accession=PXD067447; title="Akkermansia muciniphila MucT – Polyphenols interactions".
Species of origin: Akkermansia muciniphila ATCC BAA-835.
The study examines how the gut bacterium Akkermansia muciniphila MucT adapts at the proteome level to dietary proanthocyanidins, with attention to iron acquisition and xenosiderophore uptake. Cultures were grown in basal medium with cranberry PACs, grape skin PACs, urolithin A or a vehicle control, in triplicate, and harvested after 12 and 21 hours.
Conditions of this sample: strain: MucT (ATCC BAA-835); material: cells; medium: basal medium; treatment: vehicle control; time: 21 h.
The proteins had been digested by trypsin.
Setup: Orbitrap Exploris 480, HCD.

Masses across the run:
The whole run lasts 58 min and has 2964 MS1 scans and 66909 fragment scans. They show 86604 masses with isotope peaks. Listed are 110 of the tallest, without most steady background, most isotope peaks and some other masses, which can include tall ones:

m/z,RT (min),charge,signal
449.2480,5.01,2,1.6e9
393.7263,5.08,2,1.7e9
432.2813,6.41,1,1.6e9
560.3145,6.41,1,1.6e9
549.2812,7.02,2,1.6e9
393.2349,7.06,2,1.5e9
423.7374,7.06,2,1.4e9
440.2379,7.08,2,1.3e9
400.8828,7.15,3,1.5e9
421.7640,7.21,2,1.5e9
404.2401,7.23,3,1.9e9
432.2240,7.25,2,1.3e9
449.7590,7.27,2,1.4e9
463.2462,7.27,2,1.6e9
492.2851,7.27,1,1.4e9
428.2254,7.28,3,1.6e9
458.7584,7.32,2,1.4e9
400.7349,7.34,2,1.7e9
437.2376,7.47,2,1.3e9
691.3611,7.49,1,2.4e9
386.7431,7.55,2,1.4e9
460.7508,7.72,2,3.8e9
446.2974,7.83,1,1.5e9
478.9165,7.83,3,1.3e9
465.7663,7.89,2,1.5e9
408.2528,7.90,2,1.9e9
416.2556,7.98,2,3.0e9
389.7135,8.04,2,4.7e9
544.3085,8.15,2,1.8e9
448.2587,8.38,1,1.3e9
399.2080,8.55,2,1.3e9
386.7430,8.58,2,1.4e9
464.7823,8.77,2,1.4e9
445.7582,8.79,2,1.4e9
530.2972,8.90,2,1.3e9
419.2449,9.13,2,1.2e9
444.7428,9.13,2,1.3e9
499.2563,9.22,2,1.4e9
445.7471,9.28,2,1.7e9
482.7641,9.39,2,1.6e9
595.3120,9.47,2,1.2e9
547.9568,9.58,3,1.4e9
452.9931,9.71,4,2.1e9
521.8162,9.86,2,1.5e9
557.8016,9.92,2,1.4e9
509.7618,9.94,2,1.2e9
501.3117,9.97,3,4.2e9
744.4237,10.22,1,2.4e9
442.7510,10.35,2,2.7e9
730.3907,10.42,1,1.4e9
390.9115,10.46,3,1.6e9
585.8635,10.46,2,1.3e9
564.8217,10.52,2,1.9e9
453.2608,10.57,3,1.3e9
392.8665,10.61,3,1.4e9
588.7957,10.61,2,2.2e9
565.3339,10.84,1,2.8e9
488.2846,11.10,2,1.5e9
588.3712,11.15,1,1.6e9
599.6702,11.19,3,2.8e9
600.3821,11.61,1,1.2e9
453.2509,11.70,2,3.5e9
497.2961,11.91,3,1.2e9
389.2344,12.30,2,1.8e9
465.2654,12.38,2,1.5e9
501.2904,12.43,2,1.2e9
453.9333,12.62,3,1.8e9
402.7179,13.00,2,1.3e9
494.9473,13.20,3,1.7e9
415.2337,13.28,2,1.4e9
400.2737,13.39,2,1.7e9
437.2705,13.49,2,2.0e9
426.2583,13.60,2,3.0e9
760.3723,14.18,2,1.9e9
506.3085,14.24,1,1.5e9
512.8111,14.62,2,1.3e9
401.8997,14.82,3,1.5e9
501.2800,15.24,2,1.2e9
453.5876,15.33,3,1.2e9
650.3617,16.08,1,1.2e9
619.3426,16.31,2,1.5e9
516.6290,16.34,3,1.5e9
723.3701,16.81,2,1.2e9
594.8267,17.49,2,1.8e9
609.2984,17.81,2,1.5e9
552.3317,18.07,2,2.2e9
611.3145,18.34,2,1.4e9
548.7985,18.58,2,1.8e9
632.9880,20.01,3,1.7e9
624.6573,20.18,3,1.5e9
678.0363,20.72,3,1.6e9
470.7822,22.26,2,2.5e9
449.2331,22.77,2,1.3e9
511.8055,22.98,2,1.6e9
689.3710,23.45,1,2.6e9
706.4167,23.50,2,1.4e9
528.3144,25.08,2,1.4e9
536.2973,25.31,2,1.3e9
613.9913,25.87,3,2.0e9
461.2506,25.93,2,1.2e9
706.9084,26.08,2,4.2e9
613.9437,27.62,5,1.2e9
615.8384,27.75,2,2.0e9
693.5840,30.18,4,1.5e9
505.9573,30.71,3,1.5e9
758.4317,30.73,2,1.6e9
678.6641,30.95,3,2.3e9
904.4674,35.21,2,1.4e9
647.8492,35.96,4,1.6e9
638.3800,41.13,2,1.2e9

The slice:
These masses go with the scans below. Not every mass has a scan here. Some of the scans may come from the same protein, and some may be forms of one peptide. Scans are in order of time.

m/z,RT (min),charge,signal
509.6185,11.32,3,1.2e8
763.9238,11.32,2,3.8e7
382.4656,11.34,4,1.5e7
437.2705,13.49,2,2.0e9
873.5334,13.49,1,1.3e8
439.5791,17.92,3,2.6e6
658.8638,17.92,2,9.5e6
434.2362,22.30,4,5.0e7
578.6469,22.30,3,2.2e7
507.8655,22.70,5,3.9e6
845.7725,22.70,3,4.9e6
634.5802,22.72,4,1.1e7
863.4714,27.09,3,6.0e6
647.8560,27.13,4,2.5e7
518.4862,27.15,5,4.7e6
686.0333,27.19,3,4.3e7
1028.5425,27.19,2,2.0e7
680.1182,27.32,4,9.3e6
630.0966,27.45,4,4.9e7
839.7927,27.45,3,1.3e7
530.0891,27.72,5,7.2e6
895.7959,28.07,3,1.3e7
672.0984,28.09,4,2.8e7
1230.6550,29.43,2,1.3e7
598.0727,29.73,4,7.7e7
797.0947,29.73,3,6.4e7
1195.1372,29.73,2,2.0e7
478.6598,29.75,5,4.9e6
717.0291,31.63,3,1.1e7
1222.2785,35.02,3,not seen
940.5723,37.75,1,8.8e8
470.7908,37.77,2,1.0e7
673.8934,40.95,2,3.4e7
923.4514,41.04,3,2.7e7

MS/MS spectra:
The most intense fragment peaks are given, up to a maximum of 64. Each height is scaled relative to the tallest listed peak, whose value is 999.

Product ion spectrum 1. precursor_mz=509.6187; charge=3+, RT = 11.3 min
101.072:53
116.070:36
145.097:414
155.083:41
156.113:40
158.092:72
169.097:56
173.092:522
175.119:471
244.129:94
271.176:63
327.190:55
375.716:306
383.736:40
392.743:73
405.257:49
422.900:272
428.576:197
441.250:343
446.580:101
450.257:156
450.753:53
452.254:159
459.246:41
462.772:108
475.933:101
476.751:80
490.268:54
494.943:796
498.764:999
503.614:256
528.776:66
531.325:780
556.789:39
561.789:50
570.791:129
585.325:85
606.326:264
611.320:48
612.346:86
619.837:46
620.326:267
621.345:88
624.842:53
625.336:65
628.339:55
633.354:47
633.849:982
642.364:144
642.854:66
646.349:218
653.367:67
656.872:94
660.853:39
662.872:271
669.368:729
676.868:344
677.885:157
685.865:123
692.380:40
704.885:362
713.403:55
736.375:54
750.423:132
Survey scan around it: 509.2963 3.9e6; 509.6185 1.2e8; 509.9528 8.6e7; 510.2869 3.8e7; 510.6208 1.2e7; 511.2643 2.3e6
Peptide call: TAAPIRRDDGSVLR (99%)
From: Large ribosomal subunit protein uL14 (rplN, B2UMS9)
Labelled peaks: [(498.764, "b9^2+"), (633.849, "y11-NH3^2+"), (531.325, "y5"), (669.368, "y12-NH3^2+"), (173.092, "b2"), (175.119, "y1"), (145.097, "a2"), (704.885, "y13-NH3^2+"), (676.868, "b13^2+"), (441.250, "b8^2+"), (620.326, "b12^2+"), (503.614, "prec-H2O^3+"), (646.349, "y6"), (428.576, "y11^3+"), (452.254, "y12^3+"), (677.885, "y12^2+"), (642.364, "y11^2+"), (570.791, "b11^2+"), (475.933, "y13^3+"), (244.129, "b3"), (585.325, "y10-NH3^2+"), (158.092, "y1-NH3"), (528.776, "y9-NH3^2+"), (271.176, "y2-NH3"), (169.097, "internal AP"), (713.403, "y13^2+"), (628.339, "y6-H2O"), (561.789, "b11-H2O^2+"), (611.320, "b12-H2O^2+"), (633.354, "y11-H2O^2+"), (155.083, "b2-H2O"), (459.246, "y8^2+"), (383.736, "b7^2+")]

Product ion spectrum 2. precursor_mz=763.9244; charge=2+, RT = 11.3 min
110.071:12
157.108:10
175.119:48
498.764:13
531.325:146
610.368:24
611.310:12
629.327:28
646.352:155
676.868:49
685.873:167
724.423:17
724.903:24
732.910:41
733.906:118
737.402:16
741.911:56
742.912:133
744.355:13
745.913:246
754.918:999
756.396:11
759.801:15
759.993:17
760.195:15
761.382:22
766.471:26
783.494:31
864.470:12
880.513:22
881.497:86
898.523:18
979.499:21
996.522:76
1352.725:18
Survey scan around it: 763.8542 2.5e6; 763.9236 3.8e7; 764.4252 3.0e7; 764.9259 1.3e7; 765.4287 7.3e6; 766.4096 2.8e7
Same neutral mass as scan 1, at another charge and at about the same time. The peaks in common include scan 1's b9^2+, b13^2+, y1, y5 and y6.
Peptide call: TAAPIRRDDGSVLR (90%)
From: Large ribosomal subunit protein uL14 (rplN, B2UMS9)
Labelled peaks: [(754.918, "prec-H2O^2+"), (646.352, "y6"), (531.325, "y5"), (881.497, "b8"), (996.522, "b9"), (676.868, "b13^2+"), (175.119, "y1"), (629.327, "y6-NH3"), (766.471, "b7"), (610.368, "b6"), (761.382, "y7"), (979.499, "b9-NH3"), (1352.725, "b13"), (744.355, "y7-NH3"), (498.764, "b9^2+"), (864.470, "b8-NH3"), (157.108, "y1-H2O")]

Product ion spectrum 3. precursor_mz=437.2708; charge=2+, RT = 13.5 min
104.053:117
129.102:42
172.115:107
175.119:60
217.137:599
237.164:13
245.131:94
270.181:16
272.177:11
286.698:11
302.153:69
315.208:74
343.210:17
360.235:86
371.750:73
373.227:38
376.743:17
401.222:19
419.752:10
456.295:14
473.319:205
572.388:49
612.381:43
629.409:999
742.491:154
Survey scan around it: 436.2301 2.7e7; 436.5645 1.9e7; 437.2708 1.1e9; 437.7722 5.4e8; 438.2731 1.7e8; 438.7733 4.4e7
Peptide call: MIGVIGKR (99%)
From: Large ribosomal subunit protein uL14 (rplN, B2UMS9)
Labelled peaks: [(629.409, "y6"), (217.137, "a2"), (473.319, "y4"), (742.491, "y7"), (104.053, "M immonium"), (245.131, "b2"), (360.235, "y3"), (315.208, "y6^2+"), (371.750, "y7^2+"), (302.153, "b3"), (175.119, "y1"), (572.388, "y5"), (612.381, "y6-NH3"), (373.227, "a4"), (401.222, "b4"), (343.210, "y3-NH3"), (270.181, "internal IGV"), (456.295, "y4-NH3"), (237.164, "y4^2+"), (286.698, "y5^2+")]

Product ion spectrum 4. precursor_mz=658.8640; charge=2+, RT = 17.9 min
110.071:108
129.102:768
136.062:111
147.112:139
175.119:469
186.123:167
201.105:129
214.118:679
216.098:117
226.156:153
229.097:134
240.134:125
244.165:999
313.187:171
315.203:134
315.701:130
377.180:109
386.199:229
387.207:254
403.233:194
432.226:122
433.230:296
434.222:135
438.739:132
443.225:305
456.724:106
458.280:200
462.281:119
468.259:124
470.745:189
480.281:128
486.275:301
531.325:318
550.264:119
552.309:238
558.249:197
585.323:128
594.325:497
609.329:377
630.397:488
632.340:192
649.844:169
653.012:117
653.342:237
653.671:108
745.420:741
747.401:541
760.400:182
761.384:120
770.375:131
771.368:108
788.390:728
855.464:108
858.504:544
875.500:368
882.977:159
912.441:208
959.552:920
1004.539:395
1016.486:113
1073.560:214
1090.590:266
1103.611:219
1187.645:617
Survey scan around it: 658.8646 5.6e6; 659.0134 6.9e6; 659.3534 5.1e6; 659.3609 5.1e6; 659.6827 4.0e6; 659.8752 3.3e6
Peptide call: VNVEKGVEFAPK (99%)
From: Phosphoribosyl-AMP cyclohydrolase (hisI, B2UPH1)
Labelled peaks: [(244.165, "y2"), (129.102, "y1-H2O"), (214.118, "b2"), (747.401, "y7"), (1004.539, "y9"), (609.329, "y11^2+"), (875.500, "y8"), (552.309, "y10^2+"), (1103.611, "y10"), (1073.560, "b10"), (313.187, "b3"), (186.123, "a2"), (226.156, "y2-H2O"), (147.112, "y1"), (315.203, "y3"), (855.464, "b8")]
Further peaks fit a co-eluting peptide: KGKDGSSQPMTLDVKLDR/3 at m/z 659.01, with y1 175.119, y3 403.233, y4 531.325, y5 630.397, y6 745.420, b8 788.390, y7 858.504, y8 959.552, b10 1016.486, y9 1090.590, y10 1187.645

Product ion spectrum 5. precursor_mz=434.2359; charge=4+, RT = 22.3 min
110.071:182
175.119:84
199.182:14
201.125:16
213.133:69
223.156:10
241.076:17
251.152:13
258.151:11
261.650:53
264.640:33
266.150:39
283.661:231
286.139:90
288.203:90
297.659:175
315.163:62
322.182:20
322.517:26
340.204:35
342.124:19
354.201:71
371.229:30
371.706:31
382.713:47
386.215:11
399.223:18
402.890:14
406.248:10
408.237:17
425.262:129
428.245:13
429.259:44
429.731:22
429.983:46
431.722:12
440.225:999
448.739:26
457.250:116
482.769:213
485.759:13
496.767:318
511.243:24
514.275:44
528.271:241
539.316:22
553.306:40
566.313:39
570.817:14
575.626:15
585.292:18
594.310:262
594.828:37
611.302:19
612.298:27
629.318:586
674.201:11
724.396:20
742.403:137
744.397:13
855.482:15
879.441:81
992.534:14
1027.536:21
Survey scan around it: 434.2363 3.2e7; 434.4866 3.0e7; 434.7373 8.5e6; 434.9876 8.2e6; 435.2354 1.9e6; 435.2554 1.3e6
Peptide call: TRQAHIGDIITCHIR (99%)
From: Large ribosomal subunit protein uL14 (rplN, B2UMS9)
Labelled peaks: [(440.225, "b8^2+"), (629.318, "y5"), (496.767, "b9^2+"), (594.310, "b5"), (528.271, "y4"), (110.071, "H immonium"), (297.659, "b5^2+"), (742.403, "y6"), (425.262, "y3"), (457.250, "b4"), (286.139, "internal IGD"), (288.203, "y2"), (175.119, "y1"), (879.441, "b8"), (354.201, "b6^2+"), (213.133, "y3^2+"), (315.163, "y5^2+"), (382.713, "b7^2+"), (429.983, "prec-NH3^4+"), (514.275, "y9^2+"), (429.259, "a4"), (553.306, "b10^2+"), (566.313, "a5"), (594.828, "b11-H2O^2+"), (264.640, "y4^2+"), (371.706, "y6^2+"), (612.298, "y5-NH3"), (511.243, "y4-NH3"), (429.731, "prec-H2O^4+"), (1027.536, "y9"), (724.396, "y6-H2O"), (342.124, "internal TCH"), (611.302, "y5-H2O"), (399.223, "internal IGDI"), (408.237, "y3-NH3"), (241.076, "internal CH"), (855.482, "y7"), (992.534, "b9"), (570.817, "y10^2+"), (402.890, "b11^3+"), (485.759, "y8^2+"), (428.245, "y7^2+"), (251.152, "internal HI"), (386.215, "b3"), (223.156, "internal HI-CO")]

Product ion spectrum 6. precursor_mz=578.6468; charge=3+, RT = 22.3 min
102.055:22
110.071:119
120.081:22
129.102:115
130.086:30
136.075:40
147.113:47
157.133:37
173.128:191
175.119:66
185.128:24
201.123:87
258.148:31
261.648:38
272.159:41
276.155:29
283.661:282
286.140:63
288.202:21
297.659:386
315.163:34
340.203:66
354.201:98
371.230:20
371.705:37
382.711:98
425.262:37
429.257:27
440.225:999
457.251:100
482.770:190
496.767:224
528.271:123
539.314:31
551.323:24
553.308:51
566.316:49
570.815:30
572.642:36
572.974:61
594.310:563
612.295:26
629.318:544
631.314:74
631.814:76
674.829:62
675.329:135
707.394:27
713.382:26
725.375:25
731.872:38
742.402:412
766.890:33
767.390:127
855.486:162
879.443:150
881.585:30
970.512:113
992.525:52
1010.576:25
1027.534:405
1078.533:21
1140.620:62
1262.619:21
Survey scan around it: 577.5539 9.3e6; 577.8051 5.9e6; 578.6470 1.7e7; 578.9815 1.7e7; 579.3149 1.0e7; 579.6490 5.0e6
Same neutral mass as scan 5, in a different charge state and at about the same time. The peaks in common include scan 5's y4, y5, y5^2+, y6, y6^2+, y7, y9 and y10^2+.
Peptide call: TRQAHIGDIITCHIR (99%)
From: Large ribosomal subunit protein uL14 (rplN, B2UMS9)
Labelled peaks: [(440.225, "b8^2+"), (594.310, "b5"), (629.318, "y5"), (742.402, "y6"), (1027.534, "y9"), (297.659, "b5^2+"), (496.767, "b9^2+"), (855.486, "y7"), (879.443, "b8"), (528.271, "y4"), (110.071, "H immonium"), (970.512, "y8"), (457.251, "b4"), (354.201, "b6^2+"), (382.711, "b7^2+"), (175.119, "y1"), (286.140, "internal IGD"), (1140.620, "y10"), (572.974, "prec-NH3^3+"), (992.525, "b9"), (553.308, "b10^2+"), (566.316, "a5"), (371.705, "y6^2+"), (425.262, "y3"), (572.642, "prec-H2O^3+"), (315.163, "y5^2+"), (570.815, "y10^2+"), (707.394, "b6"), (429.257, "a4"), (612.295, "y5-NH3"), (725.375, "y6-NH3"), (288.202, "y2")]

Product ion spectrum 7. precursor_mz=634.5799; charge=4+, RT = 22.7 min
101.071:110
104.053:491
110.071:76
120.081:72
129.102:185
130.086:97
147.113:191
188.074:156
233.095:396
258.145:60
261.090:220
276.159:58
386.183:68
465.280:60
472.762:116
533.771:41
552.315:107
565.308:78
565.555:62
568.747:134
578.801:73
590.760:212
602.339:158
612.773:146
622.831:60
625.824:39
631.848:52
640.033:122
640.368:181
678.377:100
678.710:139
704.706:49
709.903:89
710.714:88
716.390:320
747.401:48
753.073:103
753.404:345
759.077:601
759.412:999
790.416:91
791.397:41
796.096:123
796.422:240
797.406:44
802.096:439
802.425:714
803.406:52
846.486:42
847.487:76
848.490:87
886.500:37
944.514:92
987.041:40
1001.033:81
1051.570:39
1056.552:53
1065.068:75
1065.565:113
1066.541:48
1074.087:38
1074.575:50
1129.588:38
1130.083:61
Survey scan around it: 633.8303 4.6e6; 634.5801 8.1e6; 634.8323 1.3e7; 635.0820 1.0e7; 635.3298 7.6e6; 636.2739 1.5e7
Peptide call: MEQNDISSRIVFADRGKVNVEK (90%)
From: Phosphoribosyl-AMP cyclohydrolase (hisI, B2UPH1)
Labelled peaks: [(759.412, "y20^3+ isotope"), (802.425, "y21^3+ isotope"), (759.077, "y20^3+"), (104.053, "M immonium"), (802.096, "y21^3+"), (233.095, "a2"), (716.390, "y19^3+"), (261.090, "b2"), (147.113, "y1"), (129.102, "y1-H2O"), (640.368, "y17^3+ isotope"), (602.339, "y16^3+"), (678.710, "y18^3+ isotope"), (640.033, "y17^3+"), (1065.565, "y19-NH3^2+"), (101.071, "Q immonium"), (678.377, "y18^3+"), (130.086, "y1-NH3"), (1065.068, "y19-H2O^2+"), (120.081, "F immonium"), (258.145, "y2-H2O"), (465.280, "y8^2+"), (631.848, "y11^2+"), (1074.087, "y19^2+")]

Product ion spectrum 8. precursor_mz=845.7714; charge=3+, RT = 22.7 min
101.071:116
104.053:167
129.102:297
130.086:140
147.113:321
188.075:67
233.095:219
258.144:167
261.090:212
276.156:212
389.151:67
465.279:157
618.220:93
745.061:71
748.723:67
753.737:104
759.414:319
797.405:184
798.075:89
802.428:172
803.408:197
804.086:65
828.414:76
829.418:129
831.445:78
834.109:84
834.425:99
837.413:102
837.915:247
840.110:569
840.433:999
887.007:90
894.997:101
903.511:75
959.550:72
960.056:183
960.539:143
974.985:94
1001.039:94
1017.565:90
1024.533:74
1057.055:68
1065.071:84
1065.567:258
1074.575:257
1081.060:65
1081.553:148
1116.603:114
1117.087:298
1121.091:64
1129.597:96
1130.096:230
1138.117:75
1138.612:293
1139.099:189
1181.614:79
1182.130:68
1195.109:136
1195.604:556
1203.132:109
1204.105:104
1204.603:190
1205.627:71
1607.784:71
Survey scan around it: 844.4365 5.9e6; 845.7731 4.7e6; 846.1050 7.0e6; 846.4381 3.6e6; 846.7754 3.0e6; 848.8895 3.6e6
Same neutral mass as scan 7, in a different charge state and at about the same time. The peaks in common include scan 7's b2, y1 and y8^2+.
Peptide call: MEQNDISSRIVFADRGKVNVEK (90%)
From: Phosphoribosyl-AMP cyclohydrolase (hisI, B2UPH1)
Labelled peaks: [(840.110, "prec-NH3^3+"), (147.113, "y1"), (129.102, "y1-H2O"), (1065.567, "y19-NH3^2+"), (1130.096, "y20-NH3^2+ isotope"), (233.095, "a2"), (276.156, "y2"), (261.090, "b2"), (104.053, "M immonium"), (258.144, "y2-H2O"), (465.279, "y8^2+"), (1081.553, "b19^2+ isotope"), (130.086, "y1-NH3"), (1195.109, "b21^2+"), (101.071, "Q immonium"), (1129.597, "y20-NH3^2+"), (618.220, "b5"), (1065.071, "y19-H2O^2+"), (1138.117, "y20^2+"), (959.550, "y17^2+"), (389.151, "b3"), (1081.060, "b19^2+")]

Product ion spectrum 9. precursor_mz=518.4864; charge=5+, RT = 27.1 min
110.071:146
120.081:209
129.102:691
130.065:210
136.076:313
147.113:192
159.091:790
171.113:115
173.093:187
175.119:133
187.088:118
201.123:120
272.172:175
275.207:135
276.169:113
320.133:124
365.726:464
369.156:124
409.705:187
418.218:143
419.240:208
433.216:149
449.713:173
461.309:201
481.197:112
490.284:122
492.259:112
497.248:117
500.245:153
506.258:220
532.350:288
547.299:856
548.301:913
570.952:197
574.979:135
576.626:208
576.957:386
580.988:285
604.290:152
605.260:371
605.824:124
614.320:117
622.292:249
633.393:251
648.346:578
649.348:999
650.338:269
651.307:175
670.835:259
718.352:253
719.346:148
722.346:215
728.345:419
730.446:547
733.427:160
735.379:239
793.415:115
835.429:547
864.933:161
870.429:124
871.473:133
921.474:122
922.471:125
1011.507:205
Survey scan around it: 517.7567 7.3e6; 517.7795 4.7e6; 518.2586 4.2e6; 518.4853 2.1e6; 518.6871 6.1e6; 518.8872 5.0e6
Peptide call: QAHIGDIITC[Propionamide]HIRESIPTASVKK (85%)
From: Large ribosomal subunit protein uL14 (rplN, B2UMS9)
Labelled peaks: [(547.299, "y14^3+"), (129.102, "y1-H2O"), (730.446, "y7"), (365.726, "y7^2+"), (532.350, "y5"), (580.988, "y15^3+"), (718.352, "b7-NH3"), (633.393, "y6"), (622.292, "b6"), (735.379, "b7"), (461.309, "y4"), (147.113, "y1"), (864.933, "b15-NH3^2+"), (733.427, "y13^2+"), (433.216, "b4-NH3"), (110.071, "H immonium"), (275.207, "y2"), (320.133, "b3-NH3"), (921.474, "b16-NH3^2+")]

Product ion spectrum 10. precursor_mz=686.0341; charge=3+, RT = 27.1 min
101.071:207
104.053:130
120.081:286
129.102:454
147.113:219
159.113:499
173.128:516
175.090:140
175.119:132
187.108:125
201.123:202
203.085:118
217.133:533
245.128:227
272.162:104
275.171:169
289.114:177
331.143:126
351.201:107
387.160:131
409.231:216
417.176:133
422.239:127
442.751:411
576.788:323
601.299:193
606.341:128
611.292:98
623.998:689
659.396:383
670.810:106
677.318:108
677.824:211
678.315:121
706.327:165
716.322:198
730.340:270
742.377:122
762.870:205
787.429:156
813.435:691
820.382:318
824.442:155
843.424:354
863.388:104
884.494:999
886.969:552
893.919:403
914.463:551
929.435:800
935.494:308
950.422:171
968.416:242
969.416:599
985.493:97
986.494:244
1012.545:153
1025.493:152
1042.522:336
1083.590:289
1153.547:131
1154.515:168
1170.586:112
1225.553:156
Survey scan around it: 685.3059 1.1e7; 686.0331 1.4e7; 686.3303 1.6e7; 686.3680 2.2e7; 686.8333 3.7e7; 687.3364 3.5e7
Peptide call: SVPFGDELKAQPQGGGVTLR (99%)
From: Phosphoribosyl-AMP cyclohydrolase (hisI, B2UPH1)
Labelled peaks: [(884.494, "y9"), (813.435, "y16^2+"), (623.998, "y18^3+"), (886.969, "y17^2+"), (159.113, "a2"), (442.751, "y9^2+"), (935.494, "y18^2+"), (1083.590, "y11"), (120.081, "F immonium"), (101.071, "Q immonium"), (1012.545, "y10"), (417.176, "internal PFGD"), (175.119, "y1"), (606.341, "y12^2+"), (187.108, "b2")]
Further peaks fit a co-eluting peptide: MAQQALESYGFK/2 at m/z 686.83, with y1 147.113, b2 203.085, b3 331.143, y3 351.201, y5 601.299, y6 730.340, y7 843.424, y8 914.463, y9 1042.522, y10 1170.586

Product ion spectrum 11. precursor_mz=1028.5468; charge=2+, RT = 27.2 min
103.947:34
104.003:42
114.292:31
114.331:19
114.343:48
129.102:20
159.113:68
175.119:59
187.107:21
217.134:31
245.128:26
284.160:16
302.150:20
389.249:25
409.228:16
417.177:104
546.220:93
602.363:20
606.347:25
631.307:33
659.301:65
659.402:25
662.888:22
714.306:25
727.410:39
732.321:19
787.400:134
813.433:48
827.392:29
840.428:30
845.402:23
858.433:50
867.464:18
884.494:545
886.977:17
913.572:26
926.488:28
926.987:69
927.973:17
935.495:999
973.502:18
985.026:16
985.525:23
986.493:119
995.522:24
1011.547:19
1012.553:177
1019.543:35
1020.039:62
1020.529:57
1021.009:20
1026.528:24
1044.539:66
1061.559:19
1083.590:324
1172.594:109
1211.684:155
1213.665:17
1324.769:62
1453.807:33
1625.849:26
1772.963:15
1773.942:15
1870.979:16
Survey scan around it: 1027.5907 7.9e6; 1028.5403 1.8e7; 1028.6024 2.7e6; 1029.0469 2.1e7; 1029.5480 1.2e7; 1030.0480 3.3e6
Same neutral mass as scan 10, at another charge and at about the same time. Recurring here: scan 10's y1, y9, y10, y11, y12^2+, y16^2+, y17^2+ and y18^2+.
Peptide call: SVPFGDELKAQPQGGGVTLR (99%)
From: Phosphoribosyl-AMP cyclohydrolase (hisI, B2UPH1)
Labelled peaks: [(935.495, "y18^2+"), (884.494, "y9"), (1083.590, "y11"), (1012.553, "y10"), (1211.684, "y12"), (1172.594, "b11"), (417.177, "internal PFGD"), (546.220, "internal PFGDE"), (926.987, "y18-NH3^2+"), (159.113, "a2"), (1044.539, "b10"), (659.301, "internal PFGDEL"), (1324.769, "y13"), (1020.039, "prec-NH3^2+"), (175.119, "y1"), (813.433, "y16^2+"), (727.410, "y14^2+"), (1019.543, "prec-H2O^2+"), (1453.807, "y14"), (217.134, "internal PF-CO"), (827.392, "b8-H2O"), (926.488, "y18-H2O^2+"), (1625.849, "y16"), (245.128, "internal PF"), (606.347, "y12^2+"), (389.249, "y3"), (714.306, "b7-H2O"), (1026.528, "b10-H2O"), (995.522, "y10-NH3"), (845.402, "b8"), (985.525, "y19^2+ isotope"), (662.888, "y13^2+"), (187.107, "b2"), (602.363, "y6"), (302.150, "internal PFG"), (732.321, "b7"), (867.464, "y9-NH3"), (973.502, "b9"), (886.977, "y17^2+"), (284.160, "b3"), (985.026, "y19^2+")]

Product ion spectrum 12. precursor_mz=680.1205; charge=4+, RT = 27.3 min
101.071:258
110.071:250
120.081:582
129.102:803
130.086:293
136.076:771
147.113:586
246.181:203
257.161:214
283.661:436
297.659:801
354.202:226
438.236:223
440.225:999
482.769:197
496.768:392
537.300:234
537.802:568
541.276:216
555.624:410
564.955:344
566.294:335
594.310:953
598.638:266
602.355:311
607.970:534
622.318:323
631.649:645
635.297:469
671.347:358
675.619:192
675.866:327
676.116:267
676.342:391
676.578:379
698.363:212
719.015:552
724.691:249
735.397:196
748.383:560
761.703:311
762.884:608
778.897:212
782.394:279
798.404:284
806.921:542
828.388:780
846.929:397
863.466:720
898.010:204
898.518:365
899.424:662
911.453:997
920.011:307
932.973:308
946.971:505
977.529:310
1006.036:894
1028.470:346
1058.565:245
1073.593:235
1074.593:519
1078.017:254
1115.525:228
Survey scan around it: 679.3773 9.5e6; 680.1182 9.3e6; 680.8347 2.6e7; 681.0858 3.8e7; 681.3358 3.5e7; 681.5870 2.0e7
Peptide call: TRQAHIGDIITC[Propionamide]HIRESIPTASVK (35%)
From: Large ribosomal subunit protein uL14 (rplN, B2UMS9), if the peptide is right
Labelled peaks: [(440.225, "b8^2+"), (594.310, "b5"), (1006.036, "y18^2+"), (129.102, "y1-H2O"), (297.659, "b5^2+"), (863.466, "y15^2+"), (147.113, "y1"), (806.921, "y14^2+"), (496.768, "b9^2+"), (675.866, "prec-NH3^4+"), (602.355, "y6"), (977.529, "y17^2+"), (920.011, "y16^2+"), (130.086, "y1-NH3"), (676.116, "prec-NH3^4+ isotope"), (101.071, "Q immonium"), (110.071, "H immonium"), (1058.565, "b18^2+"), (354.202, "b6^2+"), (246.181, "y2"), (675.619, "prec-H2O^4+")]

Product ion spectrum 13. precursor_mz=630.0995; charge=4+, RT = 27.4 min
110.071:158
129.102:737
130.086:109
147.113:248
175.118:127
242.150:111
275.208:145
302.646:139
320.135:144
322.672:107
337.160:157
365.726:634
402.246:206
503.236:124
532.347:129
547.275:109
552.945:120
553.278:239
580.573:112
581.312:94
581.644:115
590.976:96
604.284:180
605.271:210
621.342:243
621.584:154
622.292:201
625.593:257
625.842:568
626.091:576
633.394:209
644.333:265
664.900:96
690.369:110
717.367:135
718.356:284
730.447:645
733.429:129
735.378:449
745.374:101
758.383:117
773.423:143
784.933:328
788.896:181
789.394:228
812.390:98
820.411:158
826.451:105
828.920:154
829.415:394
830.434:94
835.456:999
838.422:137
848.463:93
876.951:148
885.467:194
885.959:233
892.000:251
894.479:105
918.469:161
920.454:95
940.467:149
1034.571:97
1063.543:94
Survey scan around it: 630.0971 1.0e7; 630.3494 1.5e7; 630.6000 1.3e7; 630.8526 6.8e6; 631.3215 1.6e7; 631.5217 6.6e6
Compared with scan 9, the neutral mass is about 71.03 Da lighter. The peaks in common include scan 9's b7, y1, y2, y5, y6, y7, y7^2+ and y13^2+.
Peptide call: QAHIGDIITCHIRESIPTASVKK (99%)
From: Large ribosomal subunit protein uL14 (rplN, B2UMS9)
Labelled peaks: [(835.456, "y15^2+"), (129.102, "y1-H2O"), (730.447, "y7"), (365.726, "y7^2+"), (626.091, "prec-NH3^4+ isotope"), (625.842, "prec-NH3^4+"), (735.378, "b7"), (829.415, "b15-NH3^2+"), (784.933, "y14^2+"), (718.356, "b7-NH3"), (625.593, "prec-H2O^4+"), (892.000, "y16^2+"), (147.113, "y1"), (885.959, "b16-NH3^2+"), (605.271, "b6-NH3"), (633.394, "y6"), (622.292, "b6"), (885.467, "b16-H2O^2+"), (604.284, "b6-H2O"), (110.071, "H immonium"), (337.160, "b3"), (828.920, "b15-H2O^2+"), (275.208, "y2"), (320.135, "b3-NH3"), (773.423, "y21^3+"), (302.646, "b6-H2O^2+"), (717.367, "b7-H2O"), (532.347, "y5"), (733.429, "y13^2+"), (130.086, "y1-NH3"), (826.451, "y15-H2O^2+"), (1034.571, "y19^2+"), (664.900, "y12^2+"), (1063.543, "b20-H2O^2+"), (848.463, "b8")]

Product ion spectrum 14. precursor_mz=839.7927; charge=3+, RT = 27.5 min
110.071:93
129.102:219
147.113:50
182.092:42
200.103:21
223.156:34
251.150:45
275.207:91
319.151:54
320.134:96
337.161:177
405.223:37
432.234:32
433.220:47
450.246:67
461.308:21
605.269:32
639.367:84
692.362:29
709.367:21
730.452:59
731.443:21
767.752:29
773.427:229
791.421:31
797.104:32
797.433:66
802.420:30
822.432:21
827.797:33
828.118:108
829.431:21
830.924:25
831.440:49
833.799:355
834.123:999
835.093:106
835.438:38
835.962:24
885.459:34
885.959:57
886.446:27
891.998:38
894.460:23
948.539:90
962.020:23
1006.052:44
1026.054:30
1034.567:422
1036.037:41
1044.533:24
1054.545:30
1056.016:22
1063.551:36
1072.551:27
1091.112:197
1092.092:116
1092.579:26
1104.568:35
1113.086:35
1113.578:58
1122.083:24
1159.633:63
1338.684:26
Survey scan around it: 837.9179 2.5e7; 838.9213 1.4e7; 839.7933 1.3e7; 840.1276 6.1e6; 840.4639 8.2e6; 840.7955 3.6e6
Same neutral mass as scan 13, at another charge and at about the same time. The peaks in common include scan 13's b3, y1, y2, y7, y16^2+, y19^2+ and y21^3+.
Peptide call: QAHIGDIITCHIRESIPTASVKK (99%)
From: Large ribosomal subunit protein uL14 (rplN, B2UMS9)
Labelled peaks: [(834.123, "prec-NH3^3+"), (1034.567, "y19^2+"), (773.427, "y21^3+"), (129.102, "y1-H2O"), (1091.112, "y20^2+"), (337.161, "b3"), (320.134, "b3-NH3"), (110.071, "H immonium"), (275.207, "y2"), (948.539, "y17^2+"), (450.246, "b4"), (797.433, "y22^3+ isotope"), (1159.633, "y21^2+"), (730.452, "y7"), (1113.578, "b21-NH3^2+"), (885.959, "b16-NH3^2+"), (319.151, "b3-H2O"), (147.113, "y1"), (831.440, "b8-NH3"), (433.220, "b4-NH3"), (251.150, "internal HI"), (1006.052, "y18^2+"), (182.092, "b2-H2O"), (891.998, "y16^2+"), (1063.551, "b20-H2O^2+"), (1113.086, "b21-H2O^2+"), (223.156, "internal HI-CO"), (885.459, "b16-H2O^2+"), (605.269, "b6-NH3"), (797.104, "y22^3+"), (432.234, "b4-H2O"), (1026.054, "y19-NH3^2+"), (1072.551, "b20^2+"), (1122.083, "b21^2+"), (894.460, "b16^2+"), (461.308, "y4"), (200.103, "b2")]

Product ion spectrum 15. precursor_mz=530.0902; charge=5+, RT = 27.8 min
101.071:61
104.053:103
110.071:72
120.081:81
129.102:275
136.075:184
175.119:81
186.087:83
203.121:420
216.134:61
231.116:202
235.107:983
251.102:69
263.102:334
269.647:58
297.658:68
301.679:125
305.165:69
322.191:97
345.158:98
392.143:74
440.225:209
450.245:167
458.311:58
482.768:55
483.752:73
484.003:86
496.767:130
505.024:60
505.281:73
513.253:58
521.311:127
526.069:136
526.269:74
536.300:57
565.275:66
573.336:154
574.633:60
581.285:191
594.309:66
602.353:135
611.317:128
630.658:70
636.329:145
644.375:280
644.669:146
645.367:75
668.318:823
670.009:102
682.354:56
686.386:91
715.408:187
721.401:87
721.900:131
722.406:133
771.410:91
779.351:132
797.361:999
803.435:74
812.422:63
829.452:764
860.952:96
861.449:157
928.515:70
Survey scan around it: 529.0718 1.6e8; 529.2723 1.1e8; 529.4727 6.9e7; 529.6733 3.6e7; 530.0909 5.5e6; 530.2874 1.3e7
Relative to scan 6, the neutral mass is about 912.50 Da heavier. The peaks in common include scan 6's b5, b5^2+, b8^2+ and b9^2+. Shifted by that mass, divided by the ion's charge: that scan's y5^2+ to 771.410 (y14^2+ here).
Peptide call: TRQAHIGDIITCHIRESIPTASVK (90%)
From: Large ribosomal subunit protein uL14 (rplN, B2UMS9)
Labelled peaks: [(129.102, "y1-H2O"), (440.225, "b8^2+"), (644.669, "b17^3+"), (602.353, "y6"), (496.767, "b9^2+"), (301.679, "y6^2+"), (771.410, "y14^2+"), (110.071, "H immonium"), (297.658, "b5^2+"), (594.309, "b5"), (101.071, "Q immonium"), (682.354, "b18^3+")]
Further peaks fit a co-eluting peptide: DFESMQFR/2 at m/z 530.23, with y1 175.119, b2 263.102, b3 392.143, y3 450.245, y4 581.285, y5 668.318, y6 797.361

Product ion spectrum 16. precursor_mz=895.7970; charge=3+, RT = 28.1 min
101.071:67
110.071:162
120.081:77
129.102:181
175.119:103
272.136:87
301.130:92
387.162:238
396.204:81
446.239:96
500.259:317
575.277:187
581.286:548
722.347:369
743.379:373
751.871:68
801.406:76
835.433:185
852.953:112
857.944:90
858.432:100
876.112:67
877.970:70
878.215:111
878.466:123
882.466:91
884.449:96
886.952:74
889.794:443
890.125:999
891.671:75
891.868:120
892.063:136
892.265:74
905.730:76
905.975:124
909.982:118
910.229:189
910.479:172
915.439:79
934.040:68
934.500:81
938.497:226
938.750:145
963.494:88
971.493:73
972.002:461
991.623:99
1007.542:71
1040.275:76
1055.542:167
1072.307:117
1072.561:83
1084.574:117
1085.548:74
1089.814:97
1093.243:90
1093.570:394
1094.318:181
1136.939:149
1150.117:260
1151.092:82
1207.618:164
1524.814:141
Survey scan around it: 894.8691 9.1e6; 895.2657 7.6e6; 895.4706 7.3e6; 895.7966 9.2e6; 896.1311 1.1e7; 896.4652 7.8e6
Peptide call: RDDGSVLRFDGNAVVIIDKDNNPR (90%)
From: Large ribosomal subunit protein uL14 (rplN, B2UMS9)
Labelled peaks: [(890.125, "prec-NH3^3+"), (581.286, "b10^2+"), (972.002, "b18^2+"), (889.794, "prec-H2O^3+"), (1093.570, "b20^2+"), (500.259, "y4"), (1150.117, "y21^2+"), (387.162, "b3"), (1207.618, "b22^2+"), (1524.814, "y14"), (905.975, "b17-NH3^2+"), (1084.574, "y9"), (175.119, "y1"), (857.944, "b16^2+"), (963.494, "b18-NH3^2+"), (272.136, "b2"), (120.081, "F immonium"), (801.406, "b15^2+"), (971.493, "y8"), (751.871, "b14^2+")]

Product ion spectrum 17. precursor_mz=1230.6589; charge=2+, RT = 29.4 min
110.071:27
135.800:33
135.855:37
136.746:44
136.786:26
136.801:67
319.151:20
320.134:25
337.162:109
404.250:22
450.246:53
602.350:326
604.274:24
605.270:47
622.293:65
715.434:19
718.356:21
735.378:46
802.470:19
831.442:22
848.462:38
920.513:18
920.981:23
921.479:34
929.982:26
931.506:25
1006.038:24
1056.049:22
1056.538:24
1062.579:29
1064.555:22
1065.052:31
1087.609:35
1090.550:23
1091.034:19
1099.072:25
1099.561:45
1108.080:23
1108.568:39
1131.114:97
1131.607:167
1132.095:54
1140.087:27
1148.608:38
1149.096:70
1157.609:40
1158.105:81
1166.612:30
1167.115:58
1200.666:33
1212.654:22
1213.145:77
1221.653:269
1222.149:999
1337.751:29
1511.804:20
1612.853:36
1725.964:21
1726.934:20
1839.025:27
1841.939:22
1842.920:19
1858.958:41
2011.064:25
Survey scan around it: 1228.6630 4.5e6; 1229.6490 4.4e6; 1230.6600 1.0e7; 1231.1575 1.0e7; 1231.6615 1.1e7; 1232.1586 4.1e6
Against scan 9, the neutral mass is about 128.09 Da lighter. Shared peaks include that scan's b6 and b7. Shifted by that mass: that scan's y5 to 404.250 (y4 here), y7 to 602.350 (y6 here).
Peptide call: QAHIGDIITC[Propionamide]HIRESIPTASVK (75%)
From: Large ribosomal subunit protein uL14 (rplN, B2UMS9), if the peptide is right
Labelled peaks: [(1222.149, "prec-NH3^2+"), (602.350, "y6"), (1221.653, "prec-H2O^2+"), (1131.607, "y20^2+ isotope"), (337.162, "b3"), (1131.114, "y20^2+"), (1158.105, "y21-NH3^2+"), (1149.096, "b21-NH3^2+"), (622.293, "b6"), (1167.115, "y21^2+ isotope"), (450.246, "b4"), (605.270, "b6-NH3"), (735.378, "b7"), (1099.561, "b20-NH3^2+"), (1858.958, "b16"), (1157.609, "b21^2+"), (1148.608, "b21-H2O^2+"), (848.462, "b8"), (1612.853, "y14"), (1087.609, "y10"), (921.479, "b16-NH3^2+"), (1065.052, "b19^2+ isotope"), (1166.612, "y21^2+"), (1062.579, "y19^2+"), (1337.751, "y12"), (1839.025, "y16"), (110.071, "H immonium"), (929.982, "b16^2+"), (2011.064, "y18"), (931.506, "y9"), (1099.072, "b20-H2O^2+"), (320.134, "b3-NH3"), (1006.038, "y18^2+"), (1108.080, "b20^2+"), (920.981, "b16-H2O^2+"), (1841.939, "b16-NH3"), (1056.049, "b19-NH3^2+"), (1064.555, "b19^2+"), (404.250, "y4"), (831.442, "b8-NH3"), (718.356, "b7-NH3"), (319.151, "b3-H2O"), (1511.804, "y13"), (715.434, "y7"), (802.470, "y8")]

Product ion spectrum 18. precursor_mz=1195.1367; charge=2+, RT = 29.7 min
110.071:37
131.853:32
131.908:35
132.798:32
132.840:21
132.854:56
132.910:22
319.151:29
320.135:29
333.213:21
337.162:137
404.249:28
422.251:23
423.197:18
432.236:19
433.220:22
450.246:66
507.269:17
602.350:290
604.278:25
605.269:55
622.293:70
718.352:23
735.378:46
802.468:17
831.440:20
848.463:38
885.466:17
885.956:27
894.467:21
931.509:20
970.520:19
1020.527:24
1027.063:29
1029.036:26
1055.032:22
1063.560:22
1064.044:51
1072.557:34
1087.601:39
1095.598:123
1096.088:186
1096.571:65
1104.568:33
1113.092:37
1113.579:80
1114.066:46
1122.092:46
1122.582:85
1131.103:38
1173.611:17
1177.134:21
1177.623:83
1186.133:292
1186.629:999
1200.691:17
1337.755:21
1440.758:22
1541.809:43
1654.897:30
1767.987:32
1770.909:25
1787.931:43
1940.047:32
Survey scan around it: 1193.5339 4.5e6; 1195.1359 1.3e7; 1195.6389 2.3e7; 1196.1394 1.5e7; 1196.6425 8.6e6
Relative to scan 14, this peptide measures about 128.10 Da lighter. Shared peaks include that scan's b3, b4, b16^2+, b20^2+ and b21^2+. Moved by the same mass, divided by the ion's charge: scan 14's y4 to 333.213 (y3 here), y7 to 602.350 (y6 here), y19^2+ to 970.520 (y18^2+ here), y20^2+ to 1027.063 (y19^2+ here), y21^2+ to 1095.598 (y20^2+ here).
Peptide call: QAHIGDIITCHIRESIPTASVK (99%)
From: Large ribosomal subunit protein uL14 (rplN, B2UMS9)
Labelled peaks: [(1186.629, "prec-NH3^2+"), (1186.133, "prec-H2O^2+"), (602.350, "y6"), (337.162, "b3"), (1095.598, "y20^2+"), (1122.582, "y21-NH3^2+"), (1113.579, "b21-NH3^2+"), (622.293, "b6"), (450.246, "b4"), (605.269, "b6-NH3"), (1064.044, "b20-NH3^2+"), (735.378, "b7"), (1122.092, "b21^2+"), (1787.931, "b16"), (1541.809, "y14"), (1087.601, "y10"), (848.463, "b8"), (1131.103, "y21^2+"), (1113.092, "b21-H2O^2+"), (110.071, "H immonium"), (1072.557, "b20^2+"), (1940.047, "y18"), (1767.987, "y16"), (1654.897, "y15"), (1027.063, "y19^2+"), (320.135, "b3-NH3"), (319.151, "b3-H2O"), (404.249, "y4"), (885.956, "b16-NH3^2+"), (1029.036, "b19^2+"), (1770.909, "b16-NH3"), (604.278, "b6-H2O"), (1020.527, "b19-NH3^2+"), (422.251, "a4"), (718.352, "b7-NH3"), (1063.560, "b20-H2O^2+"), (1440.758, "y13"), (433.220, "b4-NH3"), (1337.755, "y12"), (333.213, "y3"), (894.467, "b16^2+"), (931.509, "y9"), (831.440, "b8-NH3"), (432.236, "b4-H2O"), (970.520, "y18^2+"), (423.197, "internal HIGD"), (885.466, "b16-H2O^2+"), (507.269, "b5"), (1200.691, "y11"), (802.468, "y8")]

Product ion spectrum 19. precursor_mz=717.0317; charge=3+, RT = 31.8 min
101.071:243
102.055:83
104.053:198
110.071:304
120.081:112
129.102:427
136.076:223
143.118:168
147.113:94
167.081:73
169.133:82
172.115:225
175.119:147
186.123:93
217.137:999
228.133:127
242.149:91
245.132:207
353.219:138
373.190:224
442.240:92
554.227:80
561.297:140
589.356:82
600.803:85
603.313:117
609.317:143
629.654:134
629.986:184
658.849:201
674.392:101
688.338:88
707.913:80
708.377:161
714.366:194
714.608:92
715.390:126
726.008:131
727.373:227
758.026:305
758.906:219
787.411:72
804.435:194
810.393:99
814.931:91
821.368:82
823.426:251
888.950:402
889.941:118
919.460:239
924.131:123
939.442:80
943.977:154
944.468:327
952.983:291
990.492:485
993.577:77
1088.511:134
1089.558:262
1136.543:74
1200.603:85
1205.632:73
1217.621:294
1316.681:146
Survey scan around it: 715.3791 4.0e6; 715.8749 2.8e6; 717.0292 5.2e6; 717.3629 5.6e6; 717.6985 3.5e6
Peptide call: MIQMESLVQVADNTGARSAK (99%)
From: Large ribosomal subunit protein uL14 (rplN, B2UMS9)
Labelled peaks: [(217.137, "a2"), (990.492, "y10"), (129.102, "y1-H2O"), (888.950, "y17^2+"), (944.468, "y18-NH3^2+"), (1217.621, "y12"), (952.983, "y18^2+"), (1089.558, "y11"), (823.426, "y16^2+"), (101.071, "Q immonium"), (919.460, "y9"), (373.190, "b3"), (758.906, "y15^2+"), (245.132, "b2"), (658.849, "y13^2+"), (104.053, "M immonium"), (804.435, "y8"), (943.977, "y18-H2O^2+"), (1316.681, "y13"), (609.317, "y12^2+"), (228.133, "internal VQ"), (715.390, "y14^2+"), (147.113, "y1"), (242.149, "internal IQ"), (1200.603, "y12-NH3"), (600.803, "y12-NH3^2+"), (102.055, "E immonium"), (787.411, "y8-NH3")]

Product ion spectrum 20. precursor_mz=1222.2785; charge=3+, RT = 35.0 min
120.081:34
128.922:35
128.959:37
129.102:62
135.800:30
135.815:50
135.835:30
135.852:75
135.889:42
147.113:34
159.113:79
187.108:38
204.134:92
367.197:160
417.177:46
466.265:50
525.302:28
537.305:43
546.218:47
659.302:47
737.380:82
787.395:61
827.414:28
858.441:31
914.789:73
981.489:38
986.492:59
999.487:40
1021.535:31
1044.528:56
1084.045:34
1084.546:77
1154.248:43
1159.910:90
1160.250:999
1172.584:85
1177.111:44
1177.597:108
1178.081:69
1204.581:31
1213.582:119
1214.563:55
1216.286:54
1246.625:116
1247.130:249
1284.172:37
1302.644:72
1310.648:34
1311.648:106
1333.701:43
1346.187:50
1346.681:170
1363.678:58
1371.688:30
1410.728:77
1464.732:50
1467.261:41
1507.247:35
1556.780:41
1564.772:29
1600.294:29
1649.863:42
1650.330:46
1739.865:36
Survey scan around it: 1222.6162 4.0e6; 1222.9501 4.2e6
Peptide call: SVPFGDELKAQPQ[Deamidated]GGGVTLREADGGVVFDAEAVYGK (35%)
From: Phosphoribosyl-AMP cyclohydrolase (hisI, B2UPH1), if the peptide is right
Labelled peaks: [(1160.250, "y34^3+"), (1247.130, "y25^2+"), (1346.681, "y27^2+"), (367.197, "y3"), (1177.597, "b23^2+"), (1311.648, "y13"), (204.134, "y2"), (1172.584, "b11"), (737.380, "y7"), (159.113, "a2"), (1410.728, "y28^2+"), (1084.546, "b21^2+"), (1302.644, "y26-NH3^2+"), (129.102, "y1-H2O"), (1044.528, "b10"), (1216.286, "prec-H2O^3+"), (1464.732, "b29^2+"), (466.265, "y4"), (546.218, "internal PFGDE"), (659.302, "internal PFGDEL"), (417.177, "internal PFGD"), (1333.701, "b27^2+"), (537.305, "y5"), (1467.261, "y29^2+"), (999.487, "y9"), (187.108, "b2"), (1739.865, "y34^2+"), (120.081, "F immonium"), (147.113, "y1"), (1600.294, "b32^2+"), (1564.772, "b31^2+")]

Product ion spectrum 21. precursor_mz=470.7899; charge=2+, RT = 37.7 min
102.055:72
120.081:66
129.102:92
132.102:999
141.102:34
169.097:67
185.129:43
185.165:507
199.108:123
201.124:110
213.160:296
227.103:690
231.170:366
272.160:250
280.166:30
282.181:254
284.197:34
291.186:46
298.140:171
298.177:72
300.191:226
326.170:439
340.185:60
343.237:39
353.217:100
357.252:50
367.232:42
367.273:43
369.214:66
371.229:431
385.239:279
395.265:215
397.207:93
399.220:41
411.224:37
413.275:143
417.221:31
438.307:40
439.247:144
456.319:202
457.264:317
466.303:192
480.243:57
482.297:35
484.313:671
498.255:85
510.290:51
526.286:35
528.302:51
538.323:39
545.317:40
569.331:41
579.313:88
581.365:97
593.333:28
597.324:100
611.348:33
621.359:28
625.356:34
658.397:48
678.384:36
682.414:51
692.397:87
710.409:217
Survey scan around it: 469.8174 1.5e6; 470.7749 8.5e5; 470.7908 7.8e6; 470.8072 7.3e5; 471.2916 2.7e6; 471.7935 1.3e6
Peptide call: IVSLAPEVL (99%)
From: Large ribosomal subunit protein uL14 (rplN, B2UMS9)
Labelled peaks: [(132.102, "y1"), (227.103, "internal PE"), (484.313, "b5"), (185.165, "a2"), (326.170, "internal PEV"), (371.229, "internal VSLA"), (231.170, "y2"), (457.264, "y4"), (213.160, "b2"), (282.181, "b3-H2O"), (272.160, "internal SLA"), (300.191, "b3"), (710.409, "b7"), (395.265, "b4-H2O"), (456.319, "a5"), (466.303, "b5-H2O"), (298.140, "internal APE"), (413.275, "b4"), (199.108, "internal PE-CO"), (201.124, "internal SL"), (581.365, "b6"), (397.207, "internal APEV"), (692.397, "b7-H2O"), (102.055, "E immonium"), (169.097, "internal AP"), (369.214, "internal SLAP"), (682.414, "a7"), (528.302, "y5"), (510.290, "y5-H2O"), (185.129, "internal LA"), (411.224, "internal LAPE"), (141.102, "internal AP-CO")]

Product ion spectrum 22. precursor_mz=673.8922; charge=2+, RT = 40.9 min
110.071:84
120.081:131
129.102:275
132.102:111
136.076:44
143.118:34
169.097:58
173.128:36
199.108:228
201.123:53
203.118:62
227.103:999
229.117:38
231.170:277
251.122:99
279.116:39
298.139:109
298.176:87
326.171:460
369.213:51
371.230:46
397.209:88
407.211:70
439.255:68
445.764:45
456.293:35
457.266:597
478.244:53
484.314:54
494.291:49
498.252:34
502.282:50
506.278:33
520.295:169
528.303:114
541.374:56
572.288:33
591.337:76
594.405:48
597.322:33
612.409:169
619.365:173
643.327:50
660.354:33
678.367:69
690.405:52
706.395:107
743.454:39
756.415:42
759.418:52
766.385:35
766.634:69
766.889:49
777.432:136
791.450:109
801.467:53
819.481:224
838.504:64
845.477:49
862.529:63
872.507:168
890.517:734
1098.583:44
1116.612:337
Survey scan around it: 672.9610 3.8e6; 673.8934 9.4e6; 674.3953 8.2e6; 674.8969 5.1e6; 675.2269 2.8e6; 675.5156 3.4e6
Relative to scan 21, the neutral mass is about 406.20 Da heavier. The peaks in common include scan 21's y1, y2, y4 and y5. Moved by the same mass: that scan's b2 to 619.365 (b5 here), b3 to 706.395 (b6 here), b4 to 819.481 (b7 here), b5 to 890.517 (b8 here), b7 to 1116.612 (b10 here).
Peptide call: FMKIVSLAPEVL (99%)
From: Large ribosomal subunit protein uL14 (rplN, B2UMS9)
Labelled peaks: [(227.103, "internal PE"), (890.517, "b8"), (457.266, "y4"), (326.171, "internal PEV"), (1116.612, "b10"), (231.170, "y2"), (199.108, "internal PE-CO"), (819.481, "b7"), (619.365, "b5"), (520.295, "b4"), (872.507, "b8-H2O"), (120.081, "F immonium"), (528.303, "y5"), (132.102, "y1"), (298.139, "internal APE"), (706.395, "b6"), (251.122, "a2"), (397.209, "internal APEV"), (407.211, "b3"), (439.255, "y4-H2O"), (169.097, "internal AP"), (201.123, "internal SL"), (801.467, "b7-H2O"), (369.213, "internal SLAP"), (502.282, "b4-H2O"), (494.291, "b9^2+"), (371.230, "internal VSLA"), (445.764, "b8^2+"), (279.116, "b2"), (229.117, "internal EV"), (173.128, "internal SL-CO")]

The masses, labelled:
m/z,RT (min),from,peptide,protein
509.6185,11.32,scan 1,TAAPIRRDDGSVLR,rplN
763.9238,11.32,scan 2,TAAPIRRDDGSVLR,rplN
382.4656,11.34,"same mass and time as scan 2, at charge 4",TAAPIRRDDGSVLR,rplN
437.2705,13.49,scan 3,MIGVIGKR,rplN
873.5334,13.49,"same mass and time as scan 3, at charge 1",MIGVIGKR,rplN
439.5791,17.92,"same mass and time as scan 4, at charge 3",VNVEKGVEFAPK,hisI
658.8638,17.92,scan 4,VNVEKGVEFAPK,hisI
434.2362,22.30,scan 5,TRQAHIGDIITCHIR,rplN
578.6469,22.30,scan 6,TRQAHIGDIITCHIR,rplN
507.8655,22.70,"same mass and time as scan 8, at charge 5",MEQNDISSRIVFADRGKVNVEK,hisI
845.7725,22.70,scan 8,MEQNDISSRIVFADRGKVNVEK,hisI
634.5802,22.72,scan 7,MEQNDISSRIVFADRGKVNVEK,hisI
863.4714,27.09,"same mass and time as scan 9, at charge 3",QAHIGDIITC[Propionamide]HIRESIPTASVKK,rplN
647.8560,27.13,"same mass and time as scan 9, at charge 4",QAHIGDIITC[Propionamide]HIRESIPTASVKK,rplN
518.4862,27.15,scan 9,QAHIGDIITC[Propionamide]HIRESIPTASVKK,rplN
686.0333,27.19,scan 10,SVPFGDELKAQPQGGGVTLR,hisI
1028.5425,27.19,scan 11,SVPFGDELKAQPQGGGVTLR,hisI
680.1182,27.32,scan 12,TRQAHIGDIITC[Propionamide]HIRESIPTASVK (only a guess),"rplN, if the peptide is right"
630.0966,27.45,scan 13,QAHIGDIITCHIRESIPTASVKK,rplN
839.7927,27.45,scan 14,QAHIGDIITCHIRESIPTASVKK,rplN
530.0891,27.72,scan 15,TRQAHIGDIITCHIRESIPTASVK,rplN
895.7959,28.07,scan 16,RDDGSVLRFDGNAVVIIDKDNNPR,rplN
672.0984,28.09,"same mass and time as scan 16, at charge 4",RDDGSVLRFDGNAVVIIDKDNNPR,rplN
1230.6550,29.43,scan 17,QAHIGDIITC[Propionamide]HIRESIPTASVK (uncertain),"rplN, if the peptide is right"
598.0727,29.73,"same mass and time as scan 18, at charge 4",QAHIGDIITCHIRESIPTASVK,rplN
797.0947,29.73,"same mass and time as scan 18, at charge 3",QAHIGDIITCHIRESIPTASVK,rplN
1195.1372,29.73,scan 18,QAHIGDIITCHIRESIPTASVK,rplN
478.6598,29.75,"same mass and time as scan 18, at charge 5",QAHIGDIITCHIRESIPTASVK,rplN
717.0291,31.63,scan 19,MIQMESLVQVADNTGARSAK,rplN
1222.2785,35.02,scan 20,SVPFGDELKAQPQ[Deamidated]GGGVTLREADGGVVFDAEAVYGK (only a guess),"hisI, if the peptide is right"
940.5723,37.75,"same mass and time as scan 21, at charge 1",IVSLAPEVL,rplN
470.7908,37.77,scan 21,IVSLAPEVL,rplN
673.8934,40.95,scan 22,FMKIVSLAPEVL,rplN
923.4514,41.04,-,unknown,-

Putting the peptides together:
- Scans 1, 2, 3, 5, 6, 9, 13, 14, 15, 16, 18, 19, 21 and 22: 10 peptides of Large ribosomal subunit protein uL14 (rplN, B2UMS9). These scans cover residues 1-53, 64-93 and 110-121 of its 121 residues. Scans 12 and 17 may belong here too.
- Scans 4, 7, 8, 10 and 11: 3 peptides of Phosphoribosyl-AMP cyclohydrolase (hisI, B2UPH1). These scans cover residues 1-29 and 126-145 of its 163 residues. Scan 20 may belong here too.